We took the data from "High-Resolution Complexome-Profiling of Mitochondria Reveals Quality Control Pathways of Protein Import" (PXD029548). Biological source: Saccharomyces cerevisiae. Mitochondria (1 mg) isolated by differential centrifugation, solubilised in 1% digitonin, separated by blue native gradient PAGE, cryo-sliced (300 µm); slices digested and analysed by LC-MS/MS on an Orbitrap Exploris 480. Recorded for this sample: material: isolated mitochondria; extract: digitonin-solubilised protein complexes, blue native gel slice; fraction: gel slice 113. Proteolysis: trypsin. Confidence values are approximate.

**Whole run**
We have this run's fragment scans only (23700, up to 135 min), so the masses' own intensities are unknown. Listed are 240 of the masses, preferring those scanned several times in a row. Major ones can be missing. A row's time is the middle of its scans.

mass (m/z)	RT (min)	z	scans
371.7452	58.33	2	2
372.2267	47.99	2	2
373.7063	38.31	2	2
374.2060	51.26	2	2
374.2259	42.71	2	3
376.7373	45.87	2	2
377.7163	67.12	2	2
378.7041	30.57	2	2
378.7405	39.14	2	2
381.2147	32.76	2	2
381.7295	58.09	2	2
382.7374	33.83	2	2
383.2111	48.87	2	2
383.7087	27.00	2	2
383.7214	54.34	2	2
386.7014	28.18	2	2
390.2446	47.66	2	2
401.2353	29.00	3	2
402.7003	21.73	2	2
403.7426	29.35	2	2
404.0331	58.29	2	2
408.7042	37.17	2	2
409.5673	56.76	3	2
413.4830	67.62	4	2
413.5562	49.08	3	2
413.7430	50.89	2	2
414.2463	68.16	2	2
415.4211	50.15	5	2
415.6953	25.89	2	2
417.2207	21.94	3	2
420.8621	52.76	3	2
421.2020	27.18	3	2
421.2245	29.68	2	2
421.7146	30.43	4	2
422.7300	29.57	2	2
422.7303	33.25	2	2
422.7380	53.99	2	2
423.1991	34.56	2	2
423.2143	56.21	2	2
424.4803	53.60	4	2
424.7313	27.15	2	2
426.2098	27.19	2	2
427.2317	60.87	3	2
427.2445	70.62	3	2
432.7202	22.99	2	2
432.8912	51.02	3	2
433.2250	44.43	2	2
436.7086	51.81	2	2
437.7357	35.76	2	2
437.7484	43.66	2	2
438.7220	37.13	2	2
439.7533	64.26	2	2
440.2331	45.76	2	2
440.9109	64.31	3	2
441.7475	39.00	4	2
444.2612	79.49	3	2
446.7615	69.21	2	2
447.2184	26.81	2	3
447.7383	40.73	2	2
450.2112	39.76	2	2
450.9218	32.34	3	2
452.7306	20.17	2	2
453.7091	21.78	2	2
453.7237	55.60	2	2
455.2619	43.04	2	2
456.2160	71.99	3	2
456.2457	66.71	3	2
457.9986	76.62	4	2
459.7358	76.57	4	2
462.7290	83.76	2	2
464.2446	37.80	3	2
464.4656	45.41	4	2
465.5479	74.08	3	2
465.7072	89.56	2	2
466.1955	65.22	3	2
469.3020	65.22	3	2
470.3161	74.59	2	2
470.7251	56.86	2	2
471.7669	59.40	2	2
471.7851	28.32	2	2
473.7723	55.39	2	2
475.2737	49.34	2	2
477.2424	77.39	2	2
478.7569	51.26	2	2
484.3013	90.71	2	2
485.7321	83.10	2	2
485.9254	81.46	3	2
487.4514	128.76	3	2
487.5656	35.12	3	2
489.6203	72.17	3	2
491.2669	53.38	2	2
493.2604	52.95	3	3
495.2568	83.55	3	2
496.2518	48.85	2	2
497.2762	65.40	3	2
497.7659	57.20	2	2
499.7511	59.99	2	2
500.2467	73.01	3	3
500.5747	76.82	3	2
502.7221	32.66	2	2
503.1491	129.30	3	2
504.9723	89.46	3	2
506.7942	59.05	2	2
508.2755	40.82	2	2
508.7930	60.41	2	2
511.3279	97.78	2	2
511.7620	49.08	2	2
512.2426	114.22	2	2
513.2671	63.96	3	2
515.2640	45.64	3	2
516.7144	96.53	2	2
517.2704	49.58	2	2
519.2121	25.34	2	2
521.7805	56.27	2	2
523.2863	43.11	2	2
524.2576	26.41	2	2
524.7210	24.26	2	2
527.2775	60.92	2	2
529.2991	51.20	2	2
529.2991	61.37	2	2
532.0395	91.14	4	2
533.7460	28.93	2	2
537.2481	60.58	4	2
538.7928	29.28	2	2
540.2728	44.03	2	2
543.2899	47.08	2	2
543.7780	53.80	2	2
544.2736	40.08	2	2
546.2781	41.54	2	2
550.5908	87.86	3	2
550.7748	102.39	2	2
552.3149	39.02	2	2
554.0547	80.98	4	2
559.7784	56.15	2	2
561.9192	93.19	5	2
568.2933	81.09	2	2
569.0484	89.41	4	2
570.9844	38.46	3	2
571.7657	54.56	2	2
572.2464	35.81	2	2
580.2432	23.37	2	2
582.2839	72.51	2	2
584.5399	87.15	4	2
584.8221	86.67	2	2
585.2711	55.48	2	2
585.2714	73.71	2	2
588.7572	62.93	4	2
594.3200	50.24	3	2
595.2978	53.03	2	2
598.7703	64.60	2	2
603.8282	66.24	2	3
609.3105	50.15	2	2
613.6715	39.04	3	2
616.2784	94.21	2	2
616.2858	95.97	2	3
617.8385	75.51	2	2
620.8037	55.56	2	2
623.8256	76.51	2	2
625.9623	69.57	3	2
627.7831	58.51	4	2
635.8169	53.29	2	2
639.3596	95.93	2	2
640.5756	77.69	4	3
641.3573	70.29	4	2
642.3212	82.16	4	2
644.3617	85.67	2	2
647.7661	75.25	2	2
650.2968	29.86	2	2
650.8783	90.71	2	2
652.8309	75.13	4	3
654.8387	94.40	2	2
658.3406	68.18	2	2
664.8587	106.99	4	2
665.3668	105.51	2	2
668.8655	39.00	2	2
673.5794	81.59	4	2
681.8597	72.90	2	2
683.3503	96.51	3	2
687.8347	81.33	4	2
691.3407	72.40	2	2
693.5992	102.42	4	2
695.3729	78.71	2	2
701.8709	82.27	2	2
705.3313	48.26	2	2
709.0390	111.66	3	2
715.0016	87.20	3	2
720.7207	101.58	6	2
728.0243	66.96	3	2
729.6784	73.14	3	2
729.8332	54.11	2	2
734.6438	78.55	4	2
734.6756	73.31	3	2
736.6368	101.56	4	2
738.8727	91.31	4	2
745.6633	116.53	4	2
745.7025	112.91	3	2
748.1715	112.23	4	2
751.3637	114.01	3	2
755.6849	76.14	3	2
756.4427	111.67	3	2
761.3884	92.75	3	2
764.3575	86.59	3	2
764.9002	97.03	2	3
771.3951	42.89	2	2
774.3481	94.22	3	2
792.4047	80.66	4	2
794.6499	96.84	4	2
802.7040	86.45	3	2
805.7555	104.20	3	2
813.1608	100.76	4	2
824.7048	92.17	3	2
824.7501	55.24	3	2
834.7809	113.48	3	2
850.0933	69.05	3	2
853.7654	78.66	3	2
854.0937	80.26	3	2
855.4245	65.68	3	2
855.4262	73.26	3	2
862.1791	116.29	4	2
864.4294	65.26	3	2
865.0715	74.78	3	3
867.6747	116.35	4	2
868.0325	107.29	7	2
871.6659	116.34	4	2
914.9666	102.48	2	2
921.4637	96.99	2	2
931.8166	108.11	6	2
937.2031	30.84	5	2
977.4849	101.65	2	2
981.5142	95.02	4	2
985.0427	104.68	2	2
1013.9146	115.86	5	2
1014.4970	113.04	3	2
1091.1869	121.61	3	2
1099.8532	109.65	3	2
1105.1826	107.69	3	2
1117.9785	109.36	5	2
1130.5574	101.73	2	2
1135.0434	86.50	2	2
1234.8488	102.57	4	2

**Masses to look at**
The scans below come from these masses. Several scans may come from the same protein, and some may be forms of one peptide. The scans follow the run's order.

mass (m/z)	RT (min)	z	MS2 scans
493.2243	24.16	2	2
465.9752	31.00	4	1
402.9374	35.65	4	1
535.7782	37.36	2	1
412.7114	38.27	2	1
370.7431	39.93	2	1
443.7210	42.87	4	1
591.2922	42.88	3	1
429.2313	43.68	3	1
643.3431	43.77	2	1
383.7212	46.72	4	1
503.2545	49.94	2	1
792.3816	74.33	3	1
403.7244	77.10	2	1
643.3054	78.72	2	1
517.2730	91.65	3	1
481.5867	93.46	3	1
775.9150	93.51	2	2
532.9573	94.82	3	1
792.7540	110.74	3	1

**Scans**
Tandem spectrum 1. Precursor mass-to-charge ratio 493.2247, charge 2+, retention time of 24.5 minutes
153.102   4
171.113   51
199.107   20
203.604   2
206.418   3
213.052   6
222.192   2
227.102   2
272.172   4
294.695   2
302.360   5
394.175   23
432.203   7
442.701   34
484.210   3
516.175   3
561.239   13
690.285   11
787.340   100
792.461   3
Top candidate: TPPEEC[Carbamidomethyl]PR
Match probability: 99%
Protein: Small ribosomal subunit protein mS43 (MRP1, P10662)
Labelled peaks: y(2) +PR (272.172), y(3) +C[Carbamidomethyl] (432.203), y(4) +E (561.239), y(5) +E (690.285), y(6) +P (787.340), y(6)²⁺ (394.175), y(7)²⁺ +P (442.701), b(2) +TP (199.107), a(2) (171.113), PE internal (227.102), PEEC[Carbamidomethyl] internal (516.175)

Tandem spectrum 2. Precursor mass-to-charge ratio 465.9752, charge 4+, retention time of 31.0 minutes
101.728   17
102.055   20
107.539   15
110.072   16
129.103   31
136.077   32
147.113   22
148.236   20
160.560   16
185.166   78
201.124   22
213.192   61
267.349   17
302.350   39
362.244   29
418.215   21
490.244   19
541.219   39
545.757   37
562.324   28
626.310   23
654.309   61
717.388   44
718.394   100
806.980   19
Top candidate: MGHSGAIVEGSGTDAESKK
Match probability: 90%
Protein: Succinate--CoA ligase [ADP-forming] subunit alpha, mitochondrial (LSC1, P53598)
Labelled peaks: y(1) +K (147.113), y(3) +SK (362.244), y(5) +AE (562.324), y(8)²⁺ +GTD (418.215), y(10)²⁺ +GS (490.244), b(6) (541.219), b(7) +I (654.309), y(1)-H2O (129.103), y(11)-H2O²⁺ (545.757), a(7) (626.310), imm E (102.055), imm H (110.072)

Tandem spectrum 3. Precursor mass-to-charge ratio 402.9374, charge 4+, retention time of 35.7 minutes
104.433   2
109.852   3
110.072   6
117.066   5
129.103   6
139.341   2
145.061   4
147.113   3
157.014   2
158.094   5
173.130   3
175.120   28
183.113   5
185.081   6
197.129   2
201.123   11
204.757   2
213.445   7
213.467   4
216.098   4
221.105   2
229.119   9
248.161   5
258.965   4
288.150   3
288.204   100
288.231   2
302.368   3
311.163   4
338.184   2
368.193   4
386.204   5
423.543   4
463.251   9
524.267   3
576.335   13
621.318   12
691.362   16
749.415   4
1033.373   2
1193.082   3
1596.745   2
Top candidate: GSNESTHM[Oxidation]KPWYR
Match probability: 99%
Protein: Inner membrane assembly complex subunit 17 (INA17, Q02888)
Labelled peaks: y(1) +R (175.120), y(2) +Y (338.184), y(3) +W (524.267), y(4) +P (621.318), y(4)²⁺ (311.163), y(5) +K (749.415), b(2) +GS (145.061), y(1)-NH3 (158.094), a(2) (117.066), imm H (110.072)

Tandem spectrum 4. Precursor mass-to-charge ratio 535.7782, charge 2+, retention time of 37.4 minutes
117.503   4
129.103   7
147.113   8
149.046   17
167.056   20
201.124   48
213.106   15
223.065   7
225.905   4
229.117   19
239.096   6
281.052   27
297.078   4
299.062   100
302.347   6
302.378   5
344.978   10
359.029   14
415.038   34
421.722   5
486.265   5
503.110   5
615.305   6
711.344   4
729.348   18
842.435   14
Top candidate: DLINEHTTK
Match probability: 99%
Protein: Inner membrane assembly complex subunit 17 (INA17, Q02888)
Labelled peaks: y(1) +K (147.113), y(4) +HTT (486.265), y(5) +E (615.305), y(6) +N (729.348), y(7) +I (842.435), y(7)²⁺ (421.722), b(2) +DL (229.117), y(1)-H2O (129.103), y(6)-H2O (711.344), a(2) (201.124)

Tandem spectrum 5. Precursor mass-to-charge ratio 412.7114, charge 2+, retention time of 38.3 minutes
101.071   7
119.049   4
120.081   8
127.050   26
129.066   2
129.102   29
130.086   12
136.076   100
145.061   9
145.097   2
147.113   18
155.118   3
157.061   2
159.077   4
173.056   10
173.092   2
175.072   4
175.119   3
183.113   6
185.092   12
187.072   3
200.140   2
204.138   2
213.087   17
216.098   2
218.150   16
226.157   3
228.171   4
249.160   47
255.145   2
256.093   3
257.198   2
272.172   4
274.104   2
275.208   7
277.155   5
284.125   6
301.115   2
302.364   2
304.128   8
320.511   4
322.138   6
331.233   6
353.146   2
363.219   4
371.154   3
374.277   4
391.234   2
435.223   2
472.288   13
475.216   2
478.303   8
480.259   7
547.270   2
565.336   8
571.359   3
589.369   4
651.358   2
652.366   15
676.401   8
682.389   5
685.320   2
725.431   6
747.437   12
Top candidate: GDSSFIAK
Match probability: 99%
Protein: Cytochrome c oxidase subunit 5A, mitochondrial (COX5A, P00424)
Labelled peaks: y(1) +K (147.113), y(2) +A (218.150), y(3) +I (331.233), y(4) +F (478.303), y(5) +S (565.336), y(6) +S (652.366), b(2) +GD (173.056), y(1)-H2O (129.102), y(1)-NH3 (130.086), y(2)-H2O (200.140), a(2) (145.061), SSF-H2O internal (304.128), SSF internal (322.138), SSFI internal (435.223), imm F (120.081)

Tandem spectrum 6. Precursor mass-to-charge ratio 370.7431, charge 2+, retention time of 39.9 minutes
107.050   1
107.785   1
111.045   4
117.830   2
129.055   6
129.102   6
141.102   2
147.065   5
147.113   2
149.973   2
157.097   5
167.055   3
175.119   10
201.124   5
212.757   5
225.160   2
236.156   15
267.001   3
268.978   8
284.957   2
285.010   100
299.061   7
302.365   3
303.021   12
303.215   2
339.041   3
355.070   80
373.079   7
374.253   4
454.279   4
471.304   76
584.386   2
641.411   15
Top candidate: LGVPARK
Match probability: 70%
Protein: Maltose permease MAL31 (MAL31, P38156), if the peptide is right
Labelled peaks: y(1) +K (147.113), y(2) +R (303.215), y(3) +A (374.253), y(4) +P (471.304), y(4)²⁺ (236.156), y(1)-H2O (129.102), y(4)-NH3 (454.279)

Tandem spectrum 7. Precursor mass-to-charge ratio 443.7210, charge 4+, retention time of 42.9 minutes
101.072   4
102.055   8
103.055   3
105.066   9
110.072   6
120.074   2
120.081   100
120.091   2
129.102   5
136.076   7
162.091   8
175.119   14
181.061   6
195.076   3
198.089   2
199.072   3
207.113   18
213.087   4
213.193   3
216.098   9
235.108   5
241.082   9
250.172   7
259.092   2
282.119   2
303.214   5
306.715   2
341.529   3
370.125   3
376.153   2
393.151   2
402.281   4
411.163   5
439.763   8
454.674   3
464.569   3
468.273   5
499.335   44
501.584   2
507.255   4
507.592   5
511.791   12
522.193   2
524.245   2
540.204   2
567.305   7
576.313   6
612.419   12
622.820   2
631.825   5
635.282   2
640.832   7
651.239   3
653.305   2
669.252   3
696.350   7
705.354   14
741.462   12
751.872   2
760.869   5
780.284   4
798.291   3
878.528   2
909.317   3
Top candidate: FSQEEESGHEIPVKR
Match probability: 99%
Protein: Inner membrane assembly complex subunit 17 (INA17, Q02888)
Labelled peaks: y(1) +R (175.119), y(2) +K (303.214), y(3) +V (402.281), y(4) +P (499.335), y(4)²⁺ (250.172), y(5) +I (612.419), y(5)²⁺ (306.715), y(6) +E (741.462), y(7) +H (878.528), y(7)²⁺ (439.763), y(8)²⁺ +G (468.273), y(9)²⁺ +S (511.791), y(9)³⁺ (341.529), y(10)²⁺ +E (576.313), y(11)²⁺ +E (640.832), y(12)²⁺ +E (705.354), b(2) +FS (235.108), y(10)-H2O²⁺ (567.305), y(11)-H2O²⁺ (631.825), y(12)-H2O²⁺ (696.350), y(13)-NH3²⁺ (760.869), a(2) (207.113), SQ-H2O internal (198.089), SQ internal (216.098), EE-H2O internal (241.082), EE internal (259.092), SGH internal (282.119), ESGH internal (411.163), imm Q (101.072), imm E (102.055), imm H (110.072), imm F (120.081)

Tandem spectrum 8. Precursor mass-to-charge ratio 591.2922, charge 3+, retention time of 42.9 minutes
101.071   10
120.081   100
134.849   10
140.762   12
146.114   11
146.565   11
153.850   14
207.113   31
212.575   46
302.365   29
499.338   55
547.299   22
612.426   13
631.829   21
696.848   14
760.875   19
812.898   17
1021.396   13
Top candidate: FSQEEESGHEIPVKR
Match probability: 60%
Protein: Inner membrane assembly complex subunit 17 (INA17, Q02888), if the peptide is right
Labelled peaks: y(4) (499.338), y(5) +I (612.426), y(14)²⁺ (812.898), y(11)-H2O²⁺ (631.829), y(12)-NH3²⁺ (696.848), y(13)-NH3²⁺ (760.875), a(2) (207.113), imm Q (101.071), imm F (120.081)

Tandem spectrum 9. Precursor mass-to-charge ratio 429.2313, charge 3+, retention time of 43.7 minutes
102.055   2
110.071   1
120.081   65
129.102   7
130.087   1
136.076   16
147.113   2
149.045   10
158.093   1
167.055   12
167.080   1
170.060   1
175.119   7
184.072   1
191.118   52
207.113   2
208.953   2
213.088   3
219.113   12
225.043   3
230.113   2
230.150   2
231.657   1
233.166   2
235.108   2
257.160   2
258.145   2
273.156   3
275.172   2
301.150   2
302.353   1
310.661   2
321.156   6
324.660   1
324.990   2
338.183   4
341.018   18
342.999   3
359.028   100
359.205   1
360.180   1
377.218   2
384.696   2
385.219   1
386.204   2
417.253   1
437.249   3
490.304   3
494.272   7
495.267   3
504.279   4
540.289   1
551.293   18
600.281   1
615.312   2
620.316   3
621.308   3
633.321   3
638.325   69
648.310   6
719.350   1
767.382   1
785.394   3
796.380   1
Top candidate: TKFIYETQQK
Match probability: 99%
Protein: Small ribosomal subunit protein mS43 (MRP1, P10662)
Labelled peaks: y(1) +K (147.113), y(2) +Q (275.172), y(4) +TQ (504.279), y(5) +E (633.321), y(6) +Y (796.380), b(2) +TK (230.150), b(3) +F (377.218), b(4) +I (490.304), y(1)-H2O (129.102), y(1)-NH3 (130.087), y(2)-H2O (257.160), y(2)-NH3 (258.145), y(3)-H2O (385.219), y(3)-NH3 (386.204), y(5)-H2O (615.312), b(3)-H2O (359.205), imm E (102.055), imm F (120.081), imm Y (136.076)
Probable second peptide in the scan: AFSGGVYR, 2+, precursor 428.72. Ions: y(1) (175.119), b(2) (219.113), y(2) (338.183), y(3) (437.249), y(4) (494.272), y(5) (551.293), y(6) (638.325), y(7) (785.394)

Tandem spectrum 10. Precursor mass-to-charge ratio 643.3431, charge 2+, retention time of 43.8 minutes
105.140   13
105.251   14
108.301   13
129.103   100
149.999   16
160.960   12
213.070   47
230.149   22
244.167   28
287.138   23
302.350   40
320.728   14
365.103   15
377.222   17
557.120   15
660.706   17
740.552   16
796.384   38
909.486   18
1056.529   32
Same neutral mass as scan 9, at another charge and at about the same time. Recurring here: scan 9's b(2), b(3) and y(6).
Top candidate: TKFIYETQQK
Match probability: 90%
Protein: Small ribosomal subunit protein mS43 (MRP1, P10662)
Labelled peaks: y(6) (796.384), y(8) +FI (1056.529), b(2) +TK (230.149), b(3) +F (377.222), y(1)-H2O (129.103)

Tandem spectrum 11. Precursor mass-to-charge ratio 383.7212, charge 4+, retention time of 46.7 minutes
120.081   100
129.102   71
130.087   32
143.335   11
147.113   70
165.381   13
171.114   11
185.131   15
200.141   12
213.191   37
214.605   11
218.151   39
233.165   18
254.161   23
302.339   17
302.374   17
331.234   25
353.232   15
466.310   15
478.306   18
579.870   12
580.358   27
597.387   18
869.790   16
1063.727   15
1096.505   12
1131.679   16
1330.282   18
Against scan 5, this peptide measures about 707.45 Da heavier. The peaks in common include scan 5's y(1), y(2), y(3) and y(4).
Top candidate: RPVLNKGDSSFIAK
Match probability: 99%
Protein: Cytochrome c oxidase subunit 5A, mitochondrial (COX5A, P00424)
Labelled peaks: y(1) +K (147.113), y(2) +A (218.151), y(3) +I (331.234), y(4) +F (478.306), b(2) +RP (254.161), b(3) +V (353.232), b(4) +L (466.310), b(5) +N (580.358), y(1)-H2O (129.102), y(1)-NH3 (130.087), y(2)-H2O (200.141), IA internal (185.131), imm F (120.081)

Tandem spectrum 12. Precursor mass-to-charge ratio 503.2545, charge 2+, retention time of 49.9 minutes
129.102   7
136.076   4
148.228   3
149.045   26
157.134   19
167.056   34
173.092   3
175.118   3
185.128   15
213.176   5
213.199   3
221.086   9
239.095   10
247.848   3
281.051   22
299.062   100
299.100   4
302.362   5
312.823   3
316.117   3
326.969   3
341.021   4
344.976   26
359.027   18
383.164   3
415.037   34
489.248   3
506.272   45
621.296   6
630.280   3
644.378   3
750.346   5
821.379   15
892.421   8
Top candidate: not identified

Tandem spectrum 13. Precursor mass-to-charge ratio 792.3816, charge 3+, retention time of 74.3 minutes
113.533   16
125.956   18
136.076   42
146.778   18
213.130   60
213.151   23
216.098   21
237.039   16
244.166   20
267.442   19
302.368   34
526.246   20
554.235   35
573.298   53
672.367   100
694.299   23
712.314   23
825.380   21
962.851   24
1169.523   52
Top candidate: [Gln->pyro-Glu]-QGTFHASISQEYGTNVVGGTNPK
Match probability: 90%
Protein: Succinate--CoA ligase [ADP-forming] subunit alpha, mitochondrial (LSC1, P53598)
Labelled peaks: y(2) +PK (244.166), y(6) (573.298), y(7) +V (672.367), b(5) (554.235), b(8) +ASI (825.380), b(11) +SQE (1169.523), b(7)-H2O (694.299), SQ internal (216.098), imm Y (136.076)

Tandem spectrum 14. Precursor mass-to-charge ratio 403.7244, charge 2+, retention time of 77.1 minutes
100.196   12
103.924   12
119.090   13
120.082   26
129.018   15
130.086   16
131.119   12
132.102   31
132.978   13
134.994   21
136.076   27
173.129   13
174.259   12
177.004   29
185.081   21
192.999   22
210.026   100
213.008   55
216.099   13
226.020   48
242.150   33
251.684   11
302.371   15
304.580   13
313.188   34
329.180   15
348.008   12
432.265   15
Top candidate: not identified

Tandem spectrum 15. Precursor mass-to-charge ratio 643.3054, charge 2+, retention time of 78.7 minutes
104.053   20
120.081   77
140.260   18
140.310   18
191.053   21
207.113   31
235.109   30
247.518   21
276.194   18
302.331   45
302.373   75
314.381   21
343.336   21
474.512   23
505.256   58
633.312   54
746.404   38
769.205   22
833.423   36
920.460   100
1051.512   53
Top candidate: FSMSSLQGC[Carbamidomethyl]IR
Match probability: 99%
Protein: Small ribosomal subunit protein mS43 (MRP1, P10662)
Labelled peaks: y(4) (505.256), y(5) +Q (633.312), y(6) +L (746.404), y(7) +S (833.423), y(8) +S (920.460), y(9) +M (1051.512), b(2) +FS (235.109), a(2) (207.113), imm M (104.053), imm F (120.081)

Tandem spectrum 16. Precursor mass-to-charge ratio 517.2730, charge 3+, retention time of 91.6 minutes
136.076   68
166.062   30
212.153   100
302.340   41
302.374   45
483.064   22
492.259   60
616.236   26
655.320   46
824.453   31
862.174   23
Top candidate: [Formyl]-HIVNYASSLYNLK
Match probability: 40%
Protein: Small ribosomal subunit protein mS43 (MRP1, P10662), if the peptide is right
Labelled peaks: y(7) (824.453), b(1) +[Formyl]-H (166.062), b(4) +IVN (492.259), b(5) +Y (655.320), imm Y (136.076)

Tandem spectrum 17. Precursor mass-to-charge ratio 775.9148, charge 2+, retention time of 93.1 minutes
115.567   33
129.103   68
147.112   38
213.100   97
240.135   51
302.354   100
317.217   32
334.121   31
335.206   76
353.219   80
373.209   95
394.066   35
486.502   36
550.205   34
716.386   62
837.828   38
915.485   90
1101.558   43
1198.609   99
Top candidate: [Gln->pyro-Glu]-QKLPWAQLTEPEK
Match probability: 99%
Protein: Cytochrome c oxidase subunit 5A, mitochondrial (COX5A, P00424)
Labelled peaks: y(1) +K (147.112), y(3) +PE (373.209), y(6) +LTE (716.386), y(8) +AQ (915.485), y(9) +W (1101.558), y(10) +P (1198.609), b(2) +[Gln->pyro-Glu]-QK (240.135), b(3) +L (353.219), y(1)-H2O (129.103), b(3)-H2O (335.206)

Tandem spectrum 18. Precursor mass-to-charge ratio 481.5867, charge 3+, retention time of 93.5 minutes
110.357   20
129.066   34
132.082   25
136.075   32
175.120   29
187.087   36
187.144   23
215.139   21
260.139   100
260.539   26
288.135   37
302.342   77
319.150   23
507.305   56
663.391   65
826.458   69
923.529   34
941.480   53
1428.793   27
Top candidate: TWLTDYGVFGKR
Match probability: 99%
Protein: Small ribosomal subunit protein mS43 (MRP1, P10662)
Labelled peaks: y(1) +R (175.120), y(4) +FGK (507.305), y(6) +GV (663.391), y(7) +Y (826.458), y(8) +D (941.480), b(2) +TW (288.135), a(2) (260.139), LT-CO internal (187.144), LT internal (215.139), imm Y (136.075)

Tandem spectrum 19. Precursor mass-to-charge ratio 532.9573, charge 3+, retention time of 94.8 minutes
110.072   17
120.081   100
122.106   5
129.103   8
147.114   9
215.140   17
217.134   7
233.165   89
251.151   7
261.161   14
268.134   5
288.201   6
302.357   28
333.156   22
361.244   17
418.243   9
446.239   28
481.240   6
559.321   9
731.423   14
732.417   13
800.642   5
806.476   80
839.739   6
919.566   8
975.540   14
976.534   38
Top candidate: unassigned

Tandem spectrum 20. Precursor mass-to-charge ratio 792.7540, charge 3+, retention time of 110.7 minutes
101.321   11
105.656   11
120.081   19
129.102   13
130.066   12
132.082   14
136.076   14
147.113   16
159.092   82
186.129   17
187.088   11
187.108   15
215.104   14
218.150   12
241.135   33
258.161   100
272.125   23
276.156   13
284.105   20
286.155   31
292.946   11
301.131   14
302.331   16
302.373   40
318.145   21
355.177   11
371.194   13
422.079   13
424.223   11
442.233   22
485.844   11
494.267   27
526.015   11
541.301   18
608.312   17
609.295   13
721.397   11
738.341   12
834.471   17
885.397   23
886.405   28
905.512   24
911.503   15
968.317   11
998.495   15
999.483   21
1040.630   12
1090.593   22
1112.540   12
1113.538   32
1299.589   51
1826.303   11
Top candidate: DVGVAVVESPGYLGQALLDQFAK
Match probability: 99%
Protein: Succinate--CoA ligase [ADP-forming] subunit alpha, mitochondrial (LSC1, P53598)
Labelled peaks: y(1) +K (147.113), y(2) +A (218.150), y(5) +DQF (608.312), y(6) +L (721.397), y(7) +L (834.471), y(8) +A (905.512), y(10) +GQ (1090.593), b(2) +DV (215.104), b(3) +G (272.125), b(4) +V (371.194), b(5) +A (442.233), b(6) +V (541.301), y(1)-H2O (129.102), b(5)-H2O (424.223), a(2) (187.108), PGY internal (318.145), imm F (120.081), imm Y (136.076)

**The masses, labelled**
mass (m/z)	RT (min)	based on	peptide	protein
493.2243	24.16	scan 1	TPPEEC[Carbamidomethyl]PR	MRP1
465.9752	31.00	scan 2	MGHSGAIVEGSGTDAESKK	LSC1
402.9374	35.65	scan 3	GSNESTHM[Oxidation]KPWYR	INA17
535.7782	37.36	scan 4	DLINEHTTK	INA17
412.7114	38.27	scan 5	GDSSFIAK	COX5A
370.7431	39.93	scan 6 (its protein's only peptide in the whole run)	LGVPARK (uncertain)	MAL31, if the peptide is right (rests on one peptide)
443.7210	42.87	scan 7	FSQEEESGHEIPVKR	INA17
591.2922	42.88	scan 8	FSQEEESGHEIPVKR (uncertain)	INA17, if the peptide is right
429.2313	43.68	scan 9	TKFIYETQQK	MRP1
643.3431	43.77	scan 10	TKFIYETQQK	MRP1
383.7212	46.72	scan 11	RPVLNKGDSSFIAK	COX5A
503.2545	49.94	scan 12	unlabelled	-
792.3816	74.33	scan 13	[Gln->pyro-Glu]-QGTFHASISQEYGTNVVGGTNPK	LSC1
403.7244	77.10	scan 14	unlabelled	-
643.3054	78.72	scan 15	FSMSSLQGC[Carbamidomethyl]IR	MRP1
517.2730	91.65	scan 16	[Formyl]-HIVNYASSLYNLK (only a guess)	MRP1, if the peptide is right
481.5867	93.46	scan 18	TWLTDYGVFGKR	MRP1
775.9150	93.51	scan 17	[Gln->pyro-Glu]-QKLPWAQLTEPEK	COX5A
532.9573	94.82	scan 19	unlabelled	-
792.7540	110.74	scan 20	DVGVAVVESPGYLGQALLDQFAK	LSC1

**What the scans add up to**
- Scans 1, 9, 10, 15 and 18: 4 peptides of Small ribosomal subunit protein mS43 (MRP1, P10662). These scans cover residues 92-110, 249-258 and 279-290 of its 321 residues. Scan 16 may belong here too.
- Scans 2, 13 and 20: 3 peptides of Succinate--CoA ligase [ADP-forming] subunit alpha, mitochondrial (LSC1, P53598). These scans cover residues 48-70, 282-300 and 305-327 of its 329 residues.
- Scans 3, 4 and 7: 3 peptides of Inner membrane assembly complex subunit 17 (INA17, Q02888). These scans cover residues 68-76, 89-103 and 166-178 of its 182 residues. Scan 8 may belong here too.
- Scans 5, 11 and 17: 3 peptides of Cytochrome c oxidase subunit 5A, mitochondrial (COX5A, P00424). These scans cover residues 57-69 and 84-97 of its 153 residues.